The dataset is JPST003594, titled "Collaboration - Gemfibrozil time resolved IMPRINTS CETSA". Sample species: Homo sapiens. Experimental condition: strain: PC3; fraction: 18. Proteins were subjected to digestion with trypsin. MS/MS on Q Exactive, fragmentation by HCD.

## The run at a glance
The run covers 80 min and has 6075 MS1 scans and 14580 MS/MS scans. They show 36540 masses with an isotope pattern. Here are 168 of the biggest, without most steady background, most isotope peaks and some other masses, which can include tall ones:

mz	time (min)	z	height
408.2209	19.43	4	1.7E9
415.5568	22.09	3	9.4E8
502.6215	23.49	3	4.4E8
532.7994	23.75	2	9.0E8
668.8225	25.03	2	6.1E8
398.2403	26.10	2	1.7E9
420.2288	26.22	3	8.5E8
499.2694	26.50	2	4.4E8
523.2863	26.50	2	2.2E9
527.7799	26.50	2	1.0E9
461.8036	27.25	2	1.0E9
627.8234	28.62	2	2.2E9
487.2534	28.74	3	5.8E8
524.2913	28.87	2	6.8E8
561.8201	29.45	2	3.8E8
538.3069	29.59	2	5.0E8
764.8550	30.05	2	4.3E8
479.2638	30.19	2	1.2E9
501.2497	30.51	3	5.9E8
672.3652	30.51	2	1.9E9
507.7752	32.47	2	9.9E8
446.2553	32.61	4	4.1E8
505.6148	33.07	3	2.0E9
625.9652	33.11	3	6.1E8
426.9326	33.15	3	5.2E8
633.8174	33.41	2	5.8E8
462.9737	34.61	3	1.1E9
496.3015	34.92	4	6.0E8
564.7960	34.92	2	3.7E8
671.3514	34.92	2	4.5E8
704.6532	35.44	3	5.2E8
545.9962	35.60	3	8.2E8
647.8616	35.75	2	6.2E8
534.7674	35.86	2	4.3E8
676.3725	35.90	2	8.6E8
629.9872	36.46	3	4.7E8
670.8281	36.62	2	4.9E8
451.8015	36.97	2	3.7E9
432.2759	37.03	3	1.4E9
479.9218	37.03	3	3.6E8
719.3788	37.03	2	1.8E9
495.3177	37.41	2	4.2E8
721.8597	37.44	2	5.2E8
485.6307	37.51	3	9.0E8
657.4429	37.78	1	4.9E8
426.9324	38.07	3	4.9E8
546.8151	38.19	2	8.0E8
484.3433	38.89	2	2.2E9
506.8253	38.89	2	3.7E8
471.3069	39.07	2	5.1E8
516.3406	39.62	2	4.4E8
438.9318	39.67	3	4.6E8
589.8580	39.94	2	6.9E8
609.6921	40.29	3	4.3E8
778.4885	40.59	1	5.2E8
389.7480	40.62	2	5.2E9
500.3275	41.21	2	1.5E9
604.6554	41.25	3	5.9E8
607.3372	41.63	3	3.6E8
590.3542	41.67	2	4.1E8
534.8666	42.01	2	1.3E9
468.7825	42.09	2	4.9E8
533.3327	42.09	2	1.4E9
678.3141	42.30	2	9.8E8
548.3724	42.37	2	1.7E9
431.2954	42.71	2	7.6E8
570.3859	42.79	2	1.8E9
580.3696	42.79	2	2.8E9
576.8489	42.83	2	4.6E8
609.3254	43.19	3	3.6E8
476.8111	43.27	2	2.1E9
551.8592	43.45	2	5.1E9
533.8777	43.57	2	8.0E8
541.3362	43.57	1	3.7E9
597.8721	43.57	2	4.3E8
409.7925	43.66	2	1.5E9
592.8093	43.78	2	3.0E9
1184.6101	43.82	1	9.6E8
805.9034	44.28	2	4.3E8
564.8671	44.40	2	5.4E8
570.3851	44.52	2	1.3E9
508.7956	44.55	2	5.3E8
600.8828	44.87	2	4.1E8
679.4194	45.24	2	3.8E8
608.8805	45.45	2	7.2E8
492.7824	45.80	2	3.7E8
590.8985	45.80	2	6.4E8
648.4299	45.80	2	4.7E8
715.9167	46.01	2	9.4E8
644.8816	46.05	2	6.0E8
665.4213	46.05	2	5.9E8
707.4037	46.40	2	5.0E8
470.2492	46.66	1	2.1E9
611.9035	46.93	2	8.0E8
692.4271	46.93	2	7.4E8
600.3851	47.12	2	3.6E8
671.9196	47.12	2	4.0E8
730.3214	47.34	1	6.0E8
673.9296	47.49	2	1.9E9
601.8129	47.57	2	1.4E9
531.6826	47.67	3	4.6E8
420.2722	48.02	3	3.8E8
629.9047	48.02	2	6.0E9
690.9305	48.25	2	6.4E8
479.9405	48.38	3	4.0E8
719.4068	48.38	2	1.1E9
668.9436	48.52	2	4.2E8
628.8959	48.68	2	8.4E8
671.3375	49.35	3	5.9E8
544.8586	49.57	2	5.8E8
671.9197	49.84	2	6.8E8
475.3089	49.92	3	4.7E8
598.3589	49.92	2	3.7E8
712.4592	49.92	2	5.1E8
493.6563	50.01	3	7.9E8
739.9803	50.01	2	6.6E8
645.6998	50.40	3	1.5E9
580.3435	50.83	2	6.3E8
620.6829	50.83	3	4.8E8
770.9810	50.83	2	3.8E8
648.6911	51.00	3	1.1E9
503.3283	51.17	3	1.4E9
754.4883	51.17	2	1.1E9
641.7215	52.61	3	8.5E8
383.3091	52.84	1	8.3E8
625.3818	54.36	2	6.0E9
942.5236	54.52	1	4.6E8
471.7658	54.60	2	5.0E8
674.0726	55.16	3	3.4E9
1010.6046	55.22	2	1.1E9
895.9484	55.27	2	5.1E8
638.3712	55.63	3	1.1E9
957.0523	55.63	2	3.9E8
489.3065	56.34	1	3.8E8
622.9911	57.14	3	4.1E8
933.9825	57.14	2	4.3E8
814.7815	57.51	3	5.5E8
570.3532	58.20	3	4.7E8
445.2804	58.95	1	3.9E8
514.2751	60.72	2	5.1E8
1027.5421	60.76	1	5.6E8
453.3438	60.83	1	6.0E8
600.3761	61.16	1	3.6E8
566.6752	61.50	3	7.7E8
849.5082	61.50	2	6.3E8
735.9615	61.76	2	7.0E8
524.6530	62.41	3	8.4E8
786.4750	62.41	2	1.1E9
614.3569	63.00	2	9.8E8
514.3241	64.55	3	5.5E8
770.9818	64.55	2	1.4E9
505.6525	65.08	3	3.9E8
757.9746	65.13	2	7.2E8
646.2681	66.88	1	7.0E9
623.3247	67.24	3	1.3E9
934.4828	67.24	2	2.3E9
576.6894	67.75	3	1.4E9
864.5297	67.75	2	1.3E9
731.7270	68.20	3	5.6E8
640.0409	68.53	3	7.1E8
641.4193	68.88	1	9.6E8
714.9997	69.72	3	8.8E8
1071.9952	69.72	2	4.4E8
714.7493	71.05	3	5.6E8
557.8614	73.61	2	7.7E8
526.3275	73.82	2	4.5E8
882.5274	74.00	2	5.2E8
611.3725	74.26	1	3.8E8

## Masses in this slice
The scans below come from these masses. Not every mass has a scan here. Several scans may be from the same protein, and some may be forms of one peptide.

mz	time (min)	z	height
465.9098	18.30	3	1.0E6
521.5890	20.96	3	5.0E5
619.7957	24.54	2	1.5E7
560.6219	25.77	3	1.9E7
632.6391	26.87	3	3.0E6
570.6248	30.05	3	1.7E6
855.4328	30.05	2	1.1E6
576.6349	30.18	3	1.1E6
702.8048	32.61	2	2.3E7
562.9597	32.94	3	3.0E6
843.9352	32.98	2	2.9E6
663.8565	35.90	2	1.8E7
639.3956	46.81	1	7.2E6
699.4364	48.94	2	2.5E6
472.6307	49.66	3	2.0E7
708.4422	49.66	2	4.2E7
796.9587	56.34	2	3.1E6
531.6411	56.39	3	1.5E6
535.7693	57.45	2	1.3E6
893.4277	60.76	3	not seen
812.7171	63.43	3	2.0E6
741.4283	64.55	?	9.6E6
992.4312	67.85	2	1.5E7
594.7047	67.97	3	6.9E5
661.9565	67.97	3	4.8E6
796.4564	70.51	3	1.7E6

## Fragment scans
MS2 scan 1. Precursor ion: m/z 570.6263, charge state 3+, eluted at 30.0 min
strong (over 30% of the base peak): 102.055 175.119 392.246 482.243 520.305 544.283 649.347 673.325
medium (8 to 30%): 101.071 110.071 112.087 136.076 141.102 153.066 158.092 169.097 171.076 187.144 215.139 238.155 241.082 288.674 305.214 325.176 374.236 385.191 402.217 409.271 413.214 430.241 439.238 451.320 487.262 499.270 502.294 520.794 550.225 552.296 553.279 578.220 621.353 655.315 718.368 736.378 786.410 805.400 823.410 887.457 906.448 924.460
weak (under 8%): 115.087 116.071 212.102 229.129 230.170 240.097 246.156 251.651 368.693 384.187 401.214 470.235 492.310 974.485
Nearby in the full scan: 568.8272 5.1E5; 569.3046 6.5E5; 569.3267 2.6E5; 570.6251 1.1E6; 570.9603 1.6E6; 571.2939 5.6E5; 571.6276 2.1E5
Peptide call: [TMTpro]-SQESSTLEGGPSAR
Match confidence: secure, 99%
Protein: Protein phosphatase 1 regulatory subunit 12C (PPP1R12C, Q9BZL4)
Identified fragments: y6 (544.28) | y1 (175.12) | y7 (673.33) | b3 (649.35) | b2 (520.31) | b1 (392.25) | immonium E (102.06) | y8 (786.41) | b4 (736.38) | b5-H2O (805.40) | y5 (487.26) | b6-H2O (906.45) | internal TL-CO (187.14) | intact tag (305.21) | y8-NH3(2+) (385.19) | y4 (430.24) | y4-NH3 (413.21) | y7-H2O (655.32) | y1-NH3 (158.09) | y9 (887.46) | b5 (823.41) | immonium Q (101.07) | a3 (621.35) | immonium R-NH3 (112.09) | b6 (924.46) | b4-H2O (718.37) | internal TL (215.14) | b2-H2O (502.29) | internal GGP (212.10) | y2-NH3 (229.13) | y2 (246.16) | y10 (974.49) | y5-NH3 (470.24) | a2 (492.31)

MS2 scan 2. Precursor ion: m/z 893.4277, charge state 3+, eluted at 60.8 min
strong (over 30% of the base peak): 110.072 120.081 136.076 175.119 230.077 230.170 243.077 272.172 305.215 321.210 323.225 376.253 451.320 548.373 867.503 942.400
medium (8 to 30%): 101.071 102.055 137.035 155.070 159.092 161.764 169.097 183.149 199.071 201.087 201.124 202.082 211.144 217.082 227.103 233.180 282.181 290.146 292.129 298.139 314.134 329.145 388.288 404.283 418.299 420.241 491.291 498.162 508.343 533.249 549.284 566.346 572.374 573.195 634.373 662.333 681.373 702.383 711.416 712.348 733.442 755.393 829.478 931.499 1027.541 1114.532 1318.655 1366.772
Peptide call: [TMTpro]-DEYDDLAESEQFGVVM[Oxidation]GTVPR via the M+1 peak
Match confidence: favoured, 70%
Protein: Protein diaphanous homolog 1 (DIAPH1, O60610), if the peptide is right
Identified fragments: y1 (175.12) | immonium Y (136.08) | b5 (942.40) | intact tag (305.22) | immonium F (120.08) | y2 (272.17) | y9-CH4SO (867.50) | immonium E (102.06) | y7-CH4SO (711.42) | b1 (420.24) | immonium Q (101.07) | b2 (549.28) | b3 (712.35) | y9 (931.50) | y12-NH3 (1318.66)

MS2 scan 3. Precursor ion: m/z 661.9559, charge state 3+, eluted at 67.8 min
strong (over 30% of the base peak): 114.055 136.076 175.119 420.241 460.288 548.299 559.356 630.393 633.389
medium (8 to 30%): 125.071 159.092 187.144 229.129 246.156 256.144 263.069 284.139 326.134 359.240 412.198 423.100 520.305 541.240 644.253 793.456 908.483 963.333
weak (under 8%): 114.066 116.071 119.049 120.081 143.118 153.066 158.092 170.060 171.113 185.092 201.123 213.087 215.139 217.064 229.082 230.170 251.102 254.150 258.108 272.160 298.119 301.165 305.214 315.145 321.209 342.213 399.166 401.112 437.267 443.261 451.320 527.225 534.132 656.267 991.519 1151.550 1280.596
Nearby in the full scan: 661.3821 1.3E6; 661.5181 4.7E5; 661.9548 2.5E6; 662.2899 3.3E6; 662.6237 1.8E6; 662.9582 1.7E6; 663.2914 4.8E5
Peptide call: [Acetyl]-ADPWQEC[Carbamidomethyl]M[Oxidation]DYAVTLAR
Match confidence: probable, 95%
Protein: Inositol monophosphatase 1 (IMPA1, P29218)
Identified fragments: immonium Y (136.08) | y6 (630.39) | y5 (559.36) | y4 (460.29) | y1 (175.12) | b1 (114.06) | immonium W (159.09) | internal PW (284.14) | internal PW-CO (256.14) | y7 (793.46) | internal PWQ (412.20) | y8 (908.48) | y2-NH3 (229.13) | y3 (359.24) | y2 (246.16) | b3 (326.13) | internal PWQE (541.24) | internal C[Carbamidomethyl]M[Oxidation]D (423.10) | internal M[Oxidation]D (263.07) | internal TL-CO (187.14) | internal DP-CO (185.09) | y1-NH3 (158.09) | internal AVT (272.16) | b2 (229.08) | y3-NH3 (342.21) | internal WQ (315.15) | internal TL (215.14) | internal AV (171.11) | y4-NH3 (443.26) | internal DPWQ (527.23) | internal DP (213.09) | internal DPW (399.17) | internal AV-CO (143.12) | y10-CH4SO (1151.55) | y9-CH4SO (991.52) | y11-CH4SO (1280.60) | internal AVT-H2O (254.15) | internal VT (201.12) | internal QE (258.11)

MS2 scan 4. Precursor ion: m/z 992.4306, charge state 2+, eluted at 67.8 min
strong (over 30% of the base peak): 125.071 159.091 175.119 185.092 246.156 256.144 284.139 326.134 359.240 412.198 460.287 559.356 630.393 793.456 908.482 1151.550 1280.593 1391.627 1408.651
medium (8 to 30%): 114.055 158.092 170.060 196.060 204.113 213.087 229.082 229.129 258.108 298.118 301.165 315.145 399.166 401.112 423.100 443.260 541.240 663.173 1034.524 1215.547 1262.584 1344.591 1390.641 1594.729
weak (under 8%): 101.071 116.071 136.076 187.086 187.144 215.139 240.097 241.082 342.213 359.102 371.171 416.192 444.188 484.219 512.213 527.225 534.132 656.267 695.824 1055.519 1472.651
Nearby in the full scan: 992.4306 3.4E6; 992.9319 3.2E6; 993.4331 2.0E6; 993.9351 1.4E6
The same neutral mass as scan 3, in a different charge state and at about the same time. The peaks in common include scan 3's y1, y2, y3, y4, y5, y6, y7 and y8.
Peptide call: [Acetyl]-ADPWQEC[Carbamidomethyl]M[Oxidation]DYAVTLAR
Match confidence: secure, 99%
Protein: Inositol monophosphatase 1 (IMPA1, P29218)
Identified fragments: y7 (793.46) | internal PW-CO (256.14) | internal PW (284.14) | y4 (460.29) | immonium W (159.09) | y11-CH4SO (1280.59) | y10-CH4SO (1151.55) | b3 (326.13) | y1 (175.12) | internal PWQ (412.20) | y6 (630.39) | y12-CH4SO (1408.65) | y2 (246.16) | internal DP-CO (185.09) | y5 (559.36) | y8 (908.48) | y3 (359.24) | internal DP (213.09) | internal WQ (315.15) | internal PWQE (541.24) | y2-NH3 (229.13) | internal DPW (399.17) | internal QE (258.11) | y13-CH4SO (1594.73) | y11 (1344.59) | y1-NH3 (158.09) | internal C[Carbamidomethyl]M[Oxidation]D (423.10) | y10 (1215.55) | y4-NH3 (443.26) | b2 (229.08) | b1 (114.06) | internal DPWQ (527.23) | b4 (512.21) | internal QE-H2O (240.10) | a4 (484.22) | internal TL-CO (187.14) | y3-NH3 (342.21) | y9 (1055.52) | internal WQE (444.19) | immonium Y (136.08) | internal TL (215.14) | immonium Q (101.07) | y12 (1472.65)

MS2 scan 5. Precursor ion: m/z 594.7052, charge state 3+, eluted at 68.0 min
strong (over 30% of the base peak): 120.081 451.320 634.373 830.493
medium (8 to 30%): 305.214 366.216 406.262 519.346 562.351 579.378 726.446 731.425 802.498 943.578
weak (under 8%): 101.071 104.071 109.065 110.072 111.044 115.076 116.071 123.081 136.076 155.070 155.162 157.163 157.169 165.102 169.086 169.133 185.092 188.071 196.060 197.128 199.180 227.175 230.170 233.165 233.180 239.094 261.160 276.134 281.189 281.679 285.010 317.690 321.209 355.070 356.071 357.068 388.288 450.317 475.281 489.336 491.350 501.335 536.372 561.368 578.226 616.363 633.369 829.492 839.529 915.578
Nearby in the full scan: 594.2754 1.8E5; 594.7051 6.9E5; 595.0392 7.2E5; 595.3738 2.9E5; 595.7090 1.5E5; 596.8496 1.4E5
Peptide call: [TMTpro]-TIDPVILFQK[TMTpro]
Match confidence: secure, 99%
Protein: Microtubule-associated protein 1B (MAP1B, P46821)
Identified fragments: b3 (634.37) | b5 (830.49) | y1 (451.32) | immonium F (120.08) | y2 (579.38) | b4 (731.43) | y3 (726.45) | b1 (406.26) | y2-NH3 (562.35) | b2 (519.35) | a5 (802.50) | intact tag (305.21) | b6 (943.58) | internal PV-CO (169.13) | internal LF-CO (233.17) | y4 (839.53) | internal IL-CO (199.18) | internal PV (197.13) | y2-H2O (561.37) | b3-H2O (616.36) | y2-NH3(2+) (281.68) | immonium Q (101.07) | a6 (915.58) | internal FQ (276.13) | b2-H2O (501.34) | internal IL (227.18) | a2 (491.35) | internal LF (261.16)

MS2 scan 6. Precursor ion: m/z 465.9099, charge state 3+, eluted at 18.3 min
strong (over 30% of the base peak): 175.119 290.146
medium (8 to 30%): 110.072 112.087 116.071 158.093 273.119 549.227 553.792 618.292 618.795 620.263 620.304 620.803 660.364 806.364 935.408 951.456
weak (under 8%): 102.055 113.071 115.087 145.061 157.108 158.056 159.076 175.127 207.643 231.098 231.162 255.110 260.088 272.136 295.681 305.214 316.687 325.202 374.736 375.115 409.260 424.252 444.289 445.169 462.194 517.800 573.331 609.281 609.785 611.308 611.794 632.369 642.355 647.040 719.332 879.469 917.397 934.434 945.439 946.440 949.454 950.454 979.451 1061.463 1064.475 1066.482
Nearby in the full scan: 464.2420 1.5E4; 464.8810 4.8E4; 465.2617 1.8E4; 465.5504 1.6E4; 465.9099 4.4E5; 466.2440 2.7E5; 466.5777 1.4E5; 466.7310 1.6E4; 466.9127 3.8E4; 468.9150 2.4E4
Peptide call: [TMTpro]-RESVASGDDR
Match confidence: secure, 99%
Protein: Microtubule-associated protein 1B (MAP1B, P46821)
Identified fragments: y2 (290.15) | y1 (175.12) | y6 (620.26) | b8(2+) (553.79) | immonium R-NH3 (112.09) | b3-NH3 (660.36) | y5 (549.23) | y1-NH3 (158.09) | y2-NH3 (273.12) | y9 (935.41) | y8 (806.36) | b2-NH3 (573.33) | b9(2+) (611.31) | y4 (462.19) | y7 (719.33) | intact tag (305.21) | y9-H2O (917.40) | immonium E (102.06) | b5(2+) (424.25) | b1(2+) (231.16) | b2(2+) (295.68) | y4-NH3 (445.17) | y2-H2O (272.14) | internal AS (159.08) | internal SGD (260.09) | internal SGDD (375.12) | internal SG (145.06) | y1-H2O (157.11)

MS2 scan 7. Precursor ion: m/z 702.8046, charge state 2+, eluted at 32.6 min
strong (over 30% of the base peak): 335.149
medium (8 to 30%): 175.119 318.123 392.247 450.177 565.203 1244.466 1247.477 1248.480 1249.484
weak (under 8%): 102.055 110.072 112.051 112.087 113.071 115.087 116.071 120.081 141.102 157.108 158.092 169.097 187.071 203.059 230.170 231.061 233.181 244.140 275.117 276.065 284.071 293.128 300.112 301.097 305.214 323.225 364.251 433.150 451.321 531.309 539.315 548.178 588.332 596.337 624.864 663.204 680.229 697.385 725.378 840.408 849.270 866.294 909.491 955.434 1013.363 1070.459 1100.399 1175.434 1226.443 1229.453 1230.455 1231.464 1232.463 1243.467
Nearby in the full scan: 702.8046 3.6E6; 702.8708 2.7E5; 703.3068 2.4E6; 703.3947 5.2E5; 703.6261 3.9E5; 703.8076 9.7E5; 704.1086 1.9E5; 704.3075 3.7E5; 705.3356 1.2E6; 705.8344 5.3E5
Peptide call: [TMTpro]-SFGEDDDC[Carbamidomethyl]R
Match confidence: secure, 99%
Protein: Sperm-associated antigen 7 (SPAG7, O75391)
Identified fragments: y2 (335.15) | y3 (450.18) | y4 (565.20) | y1 (175.12) | y2-NH3 (318.12) | b1 (392.25) | b7 (1070.46) | y1-NH3 (158.09) | immonium R-NH3 (112.09) | y5 (680.23) | intact tag (305.21) | b2 (539.32) | y3-NH3 (433.15) | b6 (955.43) | b3 (596.34) | b4 (725.38) | y8 (1013.36) | y7 (866.29) | b5 (840.41) | a4 (697.39) | a1 (364.25) | y5-NH3 (663.20) | immonium F (120.08) | y4-NH3 (548.18) | internal DC[Carbamidomethyl] (276.07) | internal DD (231.06) | y7-NH3 (849.27) | internal GE (187.07) | y1-H2O (157.11) | immonium E (102.06)

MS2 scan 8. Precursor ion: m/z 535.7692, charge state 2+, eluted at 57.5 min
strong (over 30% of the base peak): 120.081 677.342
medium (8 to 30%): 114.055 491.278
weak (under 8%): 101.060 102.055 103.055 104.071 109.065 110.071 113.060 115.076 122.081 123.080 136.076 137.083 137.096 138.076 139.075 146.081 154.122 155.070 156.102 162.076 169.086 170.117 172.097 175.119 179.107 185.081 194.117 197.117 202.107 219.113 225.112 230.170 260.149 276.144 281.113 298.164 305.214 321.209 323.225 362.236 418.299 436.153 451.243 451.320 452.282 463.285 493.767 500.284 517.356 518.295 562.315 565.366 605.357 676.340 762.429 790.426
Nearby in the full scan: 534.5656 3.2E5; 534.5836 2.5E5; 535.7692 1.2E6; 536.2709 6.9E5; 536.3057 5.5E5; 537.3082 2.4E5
Peptide call: [TMTpro]-GEADLFD
Match confidence: probable, 85%
Protein: WASH complex subunit 2A (WASHC2A, Q641Q2) (or a close relative)
Identified fragments: immonium F (120.08) | b4 (677.34) | b2 (491.28) | b5 (790.43) | b3 (562.32) | y2 (281.11) | a5 (762.43) | b1 (362.24) | intact tag (305.21) | a2 (463.29) | immonium E (102.06)

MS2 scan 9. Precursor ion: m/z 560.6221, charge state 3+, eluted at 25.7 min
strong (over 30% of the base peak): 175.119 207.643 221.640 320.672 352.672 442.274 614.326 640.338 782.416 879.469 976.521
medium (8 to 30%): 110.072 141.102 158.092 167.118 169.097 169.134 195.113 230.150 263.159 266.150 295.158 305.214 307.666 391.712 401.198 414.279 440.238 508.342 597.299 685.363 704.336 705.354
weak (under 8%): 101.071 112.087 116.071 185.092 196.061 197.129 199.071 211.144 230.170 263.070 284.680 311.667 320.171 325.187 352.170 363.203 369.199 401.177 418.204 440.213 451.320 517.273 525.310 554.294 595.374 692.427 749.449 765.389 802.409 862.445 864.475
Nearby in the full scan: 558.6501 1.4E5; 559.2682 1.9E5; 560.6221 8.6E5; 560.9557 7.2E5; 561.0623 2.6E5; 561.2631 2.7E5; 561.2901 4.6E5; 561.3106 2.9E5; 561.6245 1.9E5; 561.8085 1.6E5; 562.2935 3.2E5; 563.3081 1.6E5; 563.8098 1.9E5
Peptide call: [TMTpro]-HM[Oxidation]DPPPAPVQDR
Match confidence: secure, 99%
Protein: Microtubule-associated protein 1B (MAP1B, P46821)
Identified fragments: b3(2+) (352.67) | y7 (782.42) | b1 (442.27) | y5 (614.33) | b1(2+) (221.64) | y8 (879.47) | y1 (175.12) | b3-CH4SO (640.34) | y9 (976.52) | a1 (414.28) | y8(2+) (440.24) | immonium H (110.07) | b3 (704.34) | b2(2+) (295.16) | y6 (685.36) | intact tag (305.21) | internal PA (169.10) | internal PP-CO (167.12) | b4(2+) (401.20) | internal PPA (266.15) | y5-NH3 (597.30) | internal PP (195.11) | internal PV-CO (169.13) | y5(2+) (307.67) | y7(2+) (391.71) | internal PA-CO (141.10) | y1-NH3 (158.09) | internal PVQ (325.19) | internal PPPA (363.20) | y8-NH3 (862.45) | internal PVQD (440.21) | internal PV (197.13) | y7-NH3 (765.39) | y3 (418.20) | internal M[Oxidation]D (263.07) | b2-CH4SO (525.31) | y3-NH3 (401.18) | y4 (517.27) | immonium Q (101.07) | immonium R-NH3 (112.09)

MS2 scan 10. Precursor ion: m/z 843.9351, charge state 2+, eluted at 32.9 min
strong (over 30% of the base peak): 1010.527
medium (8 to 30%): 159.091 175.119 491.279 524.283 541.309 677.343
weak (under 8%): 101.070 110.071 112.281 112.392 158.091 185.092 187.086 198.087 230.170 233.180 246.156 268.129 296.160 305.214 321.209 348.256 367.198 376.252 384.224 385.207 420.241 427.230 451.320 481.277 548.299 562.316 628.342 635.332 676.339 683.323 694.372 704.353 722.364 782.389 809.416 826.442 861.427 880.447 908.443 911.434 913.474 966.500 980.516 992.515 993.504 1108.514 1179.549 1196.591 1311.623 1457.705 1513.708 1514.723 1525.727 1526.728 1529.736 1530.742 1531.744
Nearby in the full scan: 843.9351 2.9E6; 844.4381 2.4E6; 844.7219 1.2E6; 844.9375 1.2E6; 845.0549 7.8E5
Peptide call: [TMTpro]-ADADPSPTSPPTAR
Match confidence: secure, 99%
Protein: Uridine-cytidine kinase-like 1 (UCKL1, Q9NWZ5)
Identified fragments: y10 (1010.53) | b4 (677.34) | y5 (541.31) | y5-NH3 (524.28) | b2 (491.28) | y1 (175.12) | y12 (1196.59) | y10-H2O (992.52) | y8 (826.44) | b1 (376.25) | b6 (861.43) | intact tag (305.21) | y10-NH3 (993.50) | b3 (562.32) | a1 (348.26) | y6 (628.34) | y4-NH3 (427.23) | y8-NH3 (809.42) | y2 (246.16) | internal PS (185.09) | y9 (913.47) | internal PPTA (367.20) | y13 (1311.62) | internal PPT (296.16) | y1-NH3 (158.09)

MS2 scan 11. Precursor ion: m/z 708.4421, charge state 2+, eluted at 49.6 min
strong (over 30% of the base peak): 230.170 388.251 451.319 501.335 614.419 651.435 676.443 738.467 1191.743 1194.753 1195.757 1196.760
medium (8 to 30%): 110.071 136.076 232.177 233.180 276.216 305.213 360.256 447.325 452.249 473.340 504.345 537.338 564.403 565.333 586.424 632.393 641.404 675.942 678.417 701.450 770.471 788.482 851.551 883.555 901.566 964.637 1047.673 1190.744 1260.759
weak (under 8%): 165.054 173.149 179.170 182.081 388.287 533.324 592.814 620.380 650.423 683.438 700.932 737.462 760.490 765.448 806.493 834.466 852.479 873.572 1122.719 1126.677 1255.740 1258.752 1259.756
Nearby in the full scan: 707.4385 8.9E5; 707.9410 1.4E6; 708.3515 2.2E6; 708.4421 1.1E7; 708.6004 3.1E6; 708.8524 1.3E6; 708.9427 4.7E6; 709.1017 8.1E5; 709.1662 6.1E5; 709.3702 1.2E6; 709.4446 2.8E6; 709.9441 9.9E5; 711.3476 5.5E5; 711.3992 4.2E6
Peptide call: [TMTpro]-M[Oxidation]LISSIK[TMTpro]
Match confidence: secure, 99%
Protein: Inositol monophosphatase 1 (IMPA1, P29218)
Identified fragments: prec-CH4SO(2+) (676.44) | y1 (451.32) | y4 (738.47) | b2-CH4SO (501.34) | b3-CH4SO (614.42) | y3 (651.44) | b1 (452.25) | intact tag (305.21) | b5-CH4SO (788.48) | b4-CH4SO (701.45) | b2 (565.33) | y2 (564.40) | y5 (851.55) | b3 (678.42) | y6 (964.64) | b6-CH4SO (901.57) | a2 (537.34) | b4 (765.45) | b5 (852.48) | a3 (650.42) | b5-H2O (834.47)

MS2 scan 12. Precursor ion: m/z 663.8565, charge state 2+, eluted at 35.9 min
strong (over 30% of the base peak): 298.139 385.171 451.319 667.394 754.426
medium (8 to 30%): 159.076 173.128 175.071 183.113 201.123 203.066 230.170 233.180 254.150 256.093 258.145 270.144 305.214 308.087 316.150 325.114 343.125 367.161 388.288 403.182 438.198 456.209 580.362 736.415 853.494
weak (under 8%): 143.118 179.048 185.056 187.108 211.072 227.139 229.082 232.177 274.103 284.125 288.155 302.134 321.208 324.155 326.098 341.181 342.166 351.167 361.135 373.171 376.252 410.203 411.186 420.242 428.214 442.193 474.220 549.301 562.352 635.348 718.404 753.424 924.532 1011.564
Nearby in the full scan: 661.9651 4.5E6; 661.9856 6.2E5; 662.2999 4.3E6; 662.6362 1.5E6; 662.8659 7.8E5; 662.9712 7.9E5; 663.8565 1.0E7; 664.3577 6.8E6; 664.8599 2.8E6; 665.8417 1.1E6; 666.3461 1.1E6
Peptide call: DSISAVSSEK[TMTpro]
Match confidence: secure, 99%
Protein: Microtubule-associated protein 1B (MAP1B, P46821)
Identified fragments: y4 (754.43) | y1 (451.32) | b4-H2O (385.17) | y3 (667.39) | b3-H2O (298.14) | b2 (203.07) | y2 (580.36) | y5 (853.49) | internal SA (159.08) | b5-H2O (456.21) | internal SI (201.12) | intact tag (305.21) | internal SI-H2O (183.11) | a2 (175.07) | internal SI-CO (173.13) | internal SAV (258.15) | b3 (316.15) | b4 (403.18) | y4-H2O (736.42) | a3 (288.16) | y6 (924.53) | y7 (1011.56) | b2-H2O (185.06) | internal VS (187.11) | b5 (474.22) | y2-H2O (562.35)

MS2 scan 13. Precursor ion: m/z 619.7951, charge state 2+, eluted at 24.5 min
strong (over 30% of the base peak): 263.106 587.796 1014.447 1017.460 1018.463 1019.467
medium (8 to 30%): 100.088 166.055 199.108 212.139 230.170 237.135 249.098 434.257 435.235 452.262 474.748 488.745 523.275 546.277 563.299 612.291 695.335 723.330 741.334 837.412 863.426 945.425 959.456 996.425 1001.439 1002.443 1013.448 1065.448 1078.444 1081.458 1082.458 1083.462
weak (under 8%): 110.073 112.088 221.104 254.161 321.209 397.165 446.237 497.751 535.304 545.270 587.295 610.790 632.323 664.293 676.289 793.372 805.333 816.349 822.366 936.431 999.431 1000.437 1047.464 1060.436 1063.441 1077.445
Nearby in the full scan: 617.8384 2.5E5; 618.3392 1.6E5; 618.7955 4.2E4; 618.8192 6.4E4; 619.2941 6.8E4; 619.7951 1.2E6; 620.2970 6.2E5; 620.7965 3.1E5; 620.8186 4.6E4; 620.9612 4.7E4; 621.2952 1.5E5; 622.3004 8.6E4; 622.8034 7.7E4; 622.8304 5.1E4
Peptide call: [TMTpro]-EEC[Carbamidomethyl]PRPM[Oxidation]
Match confidence: probable, 95%
Protein: Microtubule-associated protein 1B (MAP1B, P46821)
Identified fragments: prec-CH4SO(2+) (587.80) | y2 (263.11) | b3 (723.33) | y5-CH4SO (612.29) | y2-CH4SO (199.11) | b2 (563.30) | b5(2+) (488.75) | y6-CH4SO (741.33) | b1 (434.26) | a3 (695.34) | y4-CH4SO (452.26) | b5-NH3 (959.46) | y1 (166.06) | immonium R-NH3 (112.09) | prec-H2O(2+) (610.79) | y5 (676.29) | a2 (535.30) | y6 (805.33)

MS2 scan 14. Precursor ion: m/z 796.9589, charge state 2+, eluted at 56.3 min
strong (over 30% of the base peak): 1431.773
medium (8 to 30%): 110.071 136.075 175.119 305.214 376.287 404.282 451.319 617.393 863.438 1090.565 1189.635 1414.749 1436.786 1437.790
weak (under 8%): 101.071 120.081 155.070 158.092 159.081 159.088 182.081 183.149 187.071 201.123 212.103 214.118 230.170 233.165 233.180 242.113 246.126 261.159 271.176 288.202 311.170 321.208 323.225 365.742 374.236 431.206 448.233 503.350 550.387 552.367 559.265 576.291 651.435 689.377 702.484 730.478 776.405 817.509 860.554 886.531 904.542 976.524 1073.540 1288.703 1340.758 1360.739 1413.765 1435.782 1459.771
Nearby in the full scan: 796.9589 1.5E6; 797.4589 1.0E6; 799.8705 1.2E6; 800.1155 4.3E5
Peptide call: [TMTpro]-VVNISSLQC[Carbamidomethyl]LR
Match confidence: secure, 99%
Protein: Carbonyl reductase [NADPH] 3 (CBR3, O75828)
Identified fragments: b1 (404.28) | y1 (175.12) | y10 (1189.64) | intact tag (305.21) | a1 (376.29) | b3 (617.39) | y9 (1090.57) | y7 (863.44) | b2 (503.35) | y3-NH3 (431.21) | b4 (730.48) | y6 (776.41) | y8 (976.52) | b6-H2O (886.53) | y2 (288.20) | immonium Q (101.07) | b5 (817.51) | b6 (904.54) | y1-NH3 (158.09) | y3 (448.23) | y4 (576.29) | y2-NH3 (271.18) | a4 (702.48) | y4-NH3 (559.27) | y9-NH3 (1073.54) | y5 (689.38)

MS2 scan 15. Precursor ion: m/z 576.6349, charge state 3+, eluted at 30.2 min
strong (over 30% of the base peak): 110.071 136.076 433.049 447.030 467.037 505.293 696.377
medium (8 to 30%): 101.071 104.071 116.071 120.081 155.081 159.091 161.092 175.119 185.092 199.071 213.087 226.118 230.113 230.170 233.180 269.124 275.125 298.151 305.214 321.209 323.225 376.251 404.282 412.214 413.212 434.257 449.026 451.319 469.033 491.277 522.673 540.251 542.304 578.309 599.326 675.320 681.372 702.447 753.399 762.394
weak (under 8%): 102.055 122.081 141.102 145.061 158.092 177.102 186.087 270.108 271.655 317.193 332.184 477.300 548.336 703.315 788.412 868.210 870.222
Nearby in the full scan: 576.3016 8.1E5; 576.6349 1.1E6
Peptide call: [TMTpro]-AEAPDGQGPGPQAAR via the M+2 peak
Match confidence: secure, 99%
Protein: Protein phosphatase 1 regulatory subunit 12C (PPP1R12C, Q9BZL4)
Identified fragments: b2 (505.29) | y7 (696.38) | y1 (175.12) | intact tag (305.21) | y8 (753.40) | y6 (599.33) | y5 (542.30) | b1 (376.25) | immonium Q (101.07) | a3 (548.34) | y5(2+) (271.66) | immonium E (102.06) | y1-NH3 (158.09) | b5 (788.41) | internal PDG (270.11) | a2 (477.30) | y3 (317.19)

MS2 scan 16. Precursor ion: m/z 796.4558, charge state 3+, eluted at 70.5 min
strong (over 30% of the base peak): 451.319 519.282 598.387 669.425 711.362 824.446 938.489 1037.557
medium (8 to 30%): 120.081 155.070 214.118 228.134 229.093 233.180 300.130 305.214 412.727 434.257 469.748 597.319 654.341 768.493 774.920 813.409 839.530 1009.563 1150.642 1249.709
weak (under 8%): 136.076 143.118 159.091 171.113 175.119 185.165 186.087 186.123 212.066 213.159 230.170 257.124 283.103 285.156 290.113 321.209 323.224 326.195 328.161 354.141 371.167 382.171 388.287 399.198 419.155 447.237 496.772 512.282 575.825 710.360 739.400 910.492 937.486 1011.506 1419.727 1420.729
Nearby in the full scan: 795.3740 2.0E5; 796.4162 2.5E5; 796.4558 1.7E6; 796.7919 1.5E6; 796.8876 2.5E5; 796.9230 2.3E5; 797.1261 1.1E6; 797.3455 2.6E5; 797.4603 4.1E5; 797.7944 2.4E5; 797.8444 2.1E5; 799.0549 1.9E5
Peptide call: [TMTpro]-EYGGLNVLVNNAAVAFK[TMTpro]
Match confidence: secure, 99%
Protein: Carbonyl reductase [NADPH] 3 (CBR3, O75828)
Identified fragments: b6 (938.49) | b4 (711.36) | y3 (669.43) | b7 (1037.56) | y1 (451.32) | y2 (598.39) | b5 (824.45) | y4 (768.49) | b8 (1150.64) | internal NNA (300.13) | b1 (434.26) | y5 (839.53) | internal NN (229.09) | b3 (654.34) | immonium F (120.08) | intact tag (305.21) | b2 (597.32) | internal LN (228.13) | b9 (1249.71) | a7 (1009.56) | internal NV (214.12) | internal VNNA (399.20) | internal NV-CO (186.12) | a6 (910.49) | internal GL (171.11) | internal VL (213.16) | internal NNAA (371.17) | immonium Y (136.08) | internal NA (186.09) | internal VL-CO (185.17) | internal GLN (285.16) | internal GL-CO (143.12) | internal NAA (257.12) | internal VNN (328.16)

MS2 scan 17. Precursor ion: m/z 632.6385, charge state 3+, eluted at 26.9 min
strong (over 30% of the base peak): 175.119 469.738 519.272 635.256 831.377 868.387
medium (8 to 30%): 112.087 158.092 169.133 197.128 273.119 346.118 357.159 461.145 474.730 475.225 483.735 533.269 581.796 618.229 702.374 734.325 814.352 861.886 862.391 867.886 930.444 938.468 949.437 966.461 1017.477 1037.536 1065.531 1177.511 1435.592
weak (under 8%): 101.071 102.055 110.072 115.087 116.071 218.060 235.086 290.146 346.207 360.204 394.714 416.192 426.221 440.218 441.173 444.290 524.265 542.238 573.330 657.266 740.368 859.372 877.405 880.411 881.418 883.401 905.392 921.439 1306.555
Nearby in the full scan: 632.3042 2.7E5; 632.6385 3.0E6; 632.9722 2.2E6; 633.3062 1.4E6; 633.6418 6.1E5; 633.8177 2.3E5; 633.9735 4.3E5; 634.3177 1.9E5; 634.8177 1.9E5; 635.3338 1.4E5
Peptide call: [TMTpro]-REEC[Carbamidomethyl]SVPVC[Carbamidomethyl]GQDR
Match confidence: secure, 99%
Protein: Prothrombin (F2, P00735, Bos taurus), a common contaminant
Identified fragments: y7 (831.38) | y1 (175.12) | y5 (635.26) | b5(2+) (483.74) | internal VP-CO (169.13) | a6 (1037.54) | b6(2+) (533.27) | y6 (734.33) | y4 (475.23) | y7-NH3 (814.35) | immonium R-NH3 (112.09) | b7(2+) (581.80) | y8 (930.44) | y1-NH3 (158.09) | y5-NH3 (618.23) | b3-NH3 (702.37) | internal PVC[Carbamidomethyl] (357.16) | y12 (1435.59) | a5 (938.47) | y10 (1177.51) | b5-H2O(2+) (474.73) | internal VP (197.13) | y9 (1017.48) | internal C[Carbamidomethyl]GQD (461.15) | b6 (1065.53) | b5-NH3 (949.44) | b5 (966.46) | internal C[Carbamidomethyl]GQ (346.12) | y2-NH3 (273.12) | b3(2+) (360.20) | y7(2+) (416.19) | y11 (1306.56) | b2-NH3 (573.33) | internal PVC[Carbamidomethyl]GQD (657.27) | b4(2+) (440.22) | immonium Q (101.07) | internal C[Carbamidomethyl]G (218.06) | immonium E (102.06) | y2 (290.15) | b6-H2O(2+) (524.27) | internal PVC[Carbamidomethyl]GQ (542.24)

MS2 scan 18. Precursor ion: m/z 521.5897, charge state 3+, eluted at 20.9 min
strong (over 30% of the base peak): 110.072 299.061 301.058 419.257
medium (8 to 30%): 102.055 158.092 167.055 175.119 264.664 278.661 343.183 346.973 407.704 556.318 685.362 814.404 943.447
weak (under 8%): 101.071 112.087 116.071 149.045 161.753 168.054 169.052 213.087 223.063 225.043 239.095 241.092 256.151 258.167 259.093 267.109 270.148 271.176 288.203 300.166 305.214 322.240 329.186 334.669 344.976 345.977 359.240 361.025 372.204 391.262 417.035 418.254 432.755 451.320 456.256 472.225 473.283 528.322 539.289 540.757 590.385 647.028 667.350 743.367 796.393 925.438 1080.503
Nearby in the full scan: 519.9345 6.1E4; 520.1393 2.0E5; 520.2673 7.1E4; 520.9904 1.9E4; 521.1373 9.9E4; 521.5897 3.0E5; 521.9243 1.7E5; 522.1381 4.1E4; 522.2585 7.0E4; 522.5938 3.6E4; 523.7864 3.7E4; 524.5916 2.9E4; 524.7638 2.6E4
Peptide call: [TMTpro]-NHEEEM[Oxidation]NALR
Match confidence: secure, 99%
Protein: Keratin, type I cytoskeletal 14 (KRT14, P02533) (or a close relative), a common contaminant
Identified fragments: immonium H (110.07) | b1 (419.26) | b4 (814.40) | b2 (556.32) | b2(2+) (278.66) | y1 (175.12) | b3 (685.36) | b3(2+) (343.18) | immonium E (102.06) | b5 (943.45) | b4(2+) (407.70) | y1-NH3 (158.09) | a1 (391.26) | b2-NH3(2+) (270.15) | b2-NH3 (539.29) | y4 (473.28) | b5-H2O (925.44) | a2 (528.32) | b5(2+) (472.23) | y3 (359.24) | intact tag (305.21) | b4-H2O (796.39) | y4-NH3 (456.26) | internal HE (267.11) | y2 (288.20) | immonium R-NH3 (112.09) | y9-CH4SO (1080.50) | b3-H2O (667.35) | b3-NH3(2+) (334.67) | y2-NH3 (271.18) | internal EE (259.09)

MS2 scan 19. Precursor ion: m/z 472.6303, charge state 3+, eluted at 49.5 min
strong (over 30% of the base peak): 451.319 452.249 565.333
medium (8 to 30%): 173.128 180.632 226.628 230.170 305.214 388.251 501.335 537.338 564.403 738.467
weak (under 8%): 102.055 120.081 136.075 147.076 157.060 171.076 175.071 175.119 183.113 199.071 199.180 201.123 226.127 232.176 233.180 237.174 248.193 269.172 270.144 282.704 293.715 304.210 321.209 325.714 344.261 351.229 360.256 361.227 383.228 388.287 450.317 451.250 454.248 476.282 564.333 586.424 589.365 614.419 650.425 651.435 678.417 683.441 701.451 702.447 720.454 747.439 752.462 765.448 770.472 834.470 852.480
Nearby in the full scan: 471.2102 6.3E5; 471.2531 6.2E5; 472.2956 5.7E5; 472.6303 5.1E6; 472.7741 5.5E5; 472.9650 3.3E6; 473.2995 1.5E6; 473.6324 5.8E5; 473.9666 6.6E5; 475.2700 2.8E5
Same neutral mass as scan 11, in a different charge state and at about the same time. Shared peaks include scan 11's b2, b3, b4, b5, y1, y2, y3 and y4.
Peptide call: [TMTpro]-M[Oxidation]LISSIK[TMTpro]
Match confidence: secure, 99%
Protein: Inositol monophosphatase 1 (IMPA1, P29218)
Identified fragments: b1 (452.25) | y1 (451.32) | b2 (565.33) | intact tag (305.21) | b2-CH4SO (501.34) | y4 (738.47) | a2 (537.34) | y2 (564.40) | internal IS-CO (173.13) | y3 (651.44) | b3 (678.42) | b3-CH4SO (614.42) | internal SS-CO (147.08) | internal IS (201.12) | b5-H2O (834.47) | internal SS (175.07) | b4-H2O (747.44) | internal IS-H2O (183.11) | internal SS-H2O (157.06) | b4-CH4SO (701.45) | a3 (650.43) | y4-NH3(2+) (361.23) | b4 (765.45) | y4-H2O (720.45) | b5 (852.48) | y2(2+) (282.70)

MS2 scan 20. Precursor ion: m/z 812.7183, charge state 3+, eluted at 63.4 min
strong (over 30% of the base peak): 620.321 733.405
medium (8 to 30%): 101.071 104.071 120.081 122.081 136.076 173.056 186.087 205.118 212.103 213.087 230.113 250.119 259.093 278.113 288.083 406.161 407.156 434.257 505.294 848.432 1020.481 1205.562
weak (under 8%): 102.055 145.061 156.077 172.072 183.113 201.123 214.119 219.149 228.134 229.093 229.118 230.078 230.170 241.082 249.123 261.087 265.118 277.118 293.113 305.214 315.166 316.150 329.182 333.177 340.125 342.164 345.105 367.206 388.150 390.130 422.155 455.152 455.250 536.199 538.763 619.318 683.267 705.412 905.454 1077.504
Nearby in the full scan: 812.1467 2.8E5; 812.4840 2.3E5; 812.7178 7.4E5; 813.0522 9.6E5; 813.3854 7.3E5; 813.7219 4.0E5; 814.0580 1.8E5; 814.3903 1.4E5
Peptide call: no peptide assigned

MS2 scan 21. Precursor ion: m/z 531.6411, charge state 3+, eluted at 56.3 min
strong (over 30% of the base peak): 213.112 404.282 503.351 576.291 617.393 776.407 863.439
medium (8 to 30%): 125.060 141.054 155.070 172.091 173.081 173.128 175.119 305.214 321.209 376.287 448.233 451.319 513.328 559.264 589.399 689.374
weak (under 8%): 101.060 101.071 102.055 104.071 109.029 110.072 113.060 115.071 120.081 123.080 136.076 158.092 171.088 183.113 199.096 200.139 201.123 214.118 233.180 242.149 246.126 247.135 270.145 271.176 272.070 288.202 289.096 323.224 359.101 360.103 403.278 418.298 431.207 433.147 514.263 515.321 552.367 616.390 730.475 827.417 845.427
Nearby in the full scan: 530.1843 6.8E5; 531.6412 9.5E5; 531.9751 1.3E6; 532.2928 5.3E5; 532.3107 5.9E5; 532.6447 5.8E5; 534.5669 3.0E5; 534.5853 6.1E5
The same neutral mass as scan 14, in a different charge state and at about the same time. The peaks in common include that scan's b4, y1, y2, y3, y4, y5, y6 and y7.
Peptide call: [TMTpro]-VVNISSLQC[Carbamidomethyl]LR
Match confidence: secure, 99%
Protein: Carbonyl reductase [NADPH] 3 (CBR3, O75828)
Identified fragments: b3 (617.39) | b1 (404.28) | b2 (503.35) | y7 (863.44) | y6 (776.41) | y4 (576.29) | y1 (175.12) | a1 (376.29) | y5 (689.37) | y3 (448.23) | intact tag (305.21) | internal IS-CO (173.13) | a3 (589.40) | y4-NH3 (559.26) | y3-NH3 (431.21) | immonium Q (101.07) | y2 (288.20) | internal IS-H2O (183.11) | b4 (730.48) | y2-NH3 (271.18) | y1-NH3 (158.09) | internal QC[Carbamidomethyl] (289.10) | internal LQ (242.15) | internal VN (214.12) | internal IS (201.12) | y7-H2O (845.43)

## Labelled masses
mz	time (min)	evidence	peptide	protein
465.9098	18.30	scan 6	[TMTpro]-RESVASGDDR	MAP1B
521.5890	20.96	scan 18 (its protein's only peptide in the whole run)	[TMTpro]-NHEEEM[Oxidation]NALR	KRT14 (or a close relative), a contaminant (rests on one peptide)
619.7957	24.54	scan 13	[TMTpro]-EEC[Carbamidomethyl]PRPM[Oxidation]	MAP1B
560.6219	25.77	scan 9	[TMTpro]-HM[Oxidation]DPPPAPVQDR	MAP1B
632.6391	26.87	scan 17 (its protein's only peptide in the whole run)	[TMTpro]-REEC[Carbamidomethyl]SVPVC[Carbamidomethyl]GQDR	F2 of Bos taurus, a contaminant (rests on one peptide)
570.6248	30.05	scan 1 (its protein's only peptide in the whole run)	[TMTpro]-SQESSTLEGGPSAR	PPP1R12C (rests on one peptide)
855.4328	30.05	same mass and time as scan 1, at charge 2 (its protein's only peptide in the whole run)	[TMTpro]-SQESSTLEGGPSAR	PPP1R12C (rests on one peptide)
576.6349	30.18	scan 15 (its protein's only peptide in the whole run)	[TMTpro]-AEAPDGQGPGPQAAR via the M+2 peak	PPP1R12C (rests on one peptide)
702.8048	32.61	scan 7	[TMTpro]-SFGEDDDC[Carbamidomethyl]R	SPAG7
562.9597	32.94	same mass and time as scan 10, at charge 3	[TMTpro]-ADADPSPTSPPTAR	UCKL1
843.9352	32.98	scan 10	[TMTpro]-ADADPSPTSPPTAR	UCKL1
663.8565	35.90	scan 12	DSISAVSSEK[TMTpro]	MAP1B
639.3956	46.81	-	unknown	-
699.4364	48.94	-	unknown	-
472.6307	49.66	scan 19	[TMTpro]-M[Oxidation]LISSIK[TMTpro]	IMPA1
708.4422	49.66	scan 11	[TMTpro]-M[Oxidation]LISSIK[TMTpro]	IMPA1
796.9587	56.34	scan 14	[TMTpro]-VVNISSLQC[Carbamidomethyl]LR	CBR3
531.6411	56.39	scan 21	[TMTpro]-VVNISSLQC[Carbamidomethyl]LR	CBR3
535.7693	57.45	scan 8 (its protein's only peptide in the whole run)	[TMTpro]-GEADLFD	WASHC2A (or a close relative) (rests on one peptide)
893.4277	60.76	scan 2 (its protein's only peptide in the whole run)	[TMTpro]-DEYDDLAESEQFGVVM[Oxidation]GTVPR via the M+1 peak (uncertain)	DIAPH1, if the peptide is right (rests on one peptide)
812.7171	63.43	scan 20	unknown	-
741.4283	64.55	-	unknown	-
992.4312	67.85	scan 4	[Acetyl]-ADPWQEC[Carbamidomethyl]M[Oxidation]DYAVTLAR	IMPA1
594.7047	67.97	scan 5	[TMTpro]-TIDPVILFQK[TMTpro]	MAP1B
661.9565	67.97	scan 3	[Acetyl]-ADPWQEC[Carbamidomethyl]M[Oxidation]DYAVTLAR	IMPA1
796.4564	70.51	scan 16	[TMTpro]-EYGGLNVLVNNAAVAFK[TMTpro]	CBR3

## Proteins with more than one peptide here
- Scans 1 and 15: 2 peptides of Protein phosphatase 1 regulatory subunit 12C (PPP1R12C, Q9BZL4). These scans cover residues 609-623 and 647-660 of its 782 residues.
- Scans 3, 4, 11 and 19: 2 peptides of Inositol monophosphatase 1 (IMPA1, P29218). These scans cover residues 2-17 and 53-59 of its 277 residues.
- Scans 5, 6, 9, 12 and 13: 5 peptides of Microtubule-associated protein 1B (MAP1B, P46821). These scans cover residues 405-414, 990-999, 1241-1250, 1611-1617 and 2197-2208 of its 2468 residues.
- Scans 14, 16 and 21: 2 peptides of Carbonyl reductase [NADPH] 3 (CBR3, O75828). These scans cover residues 80-96 and 135-145 of its 277 residues.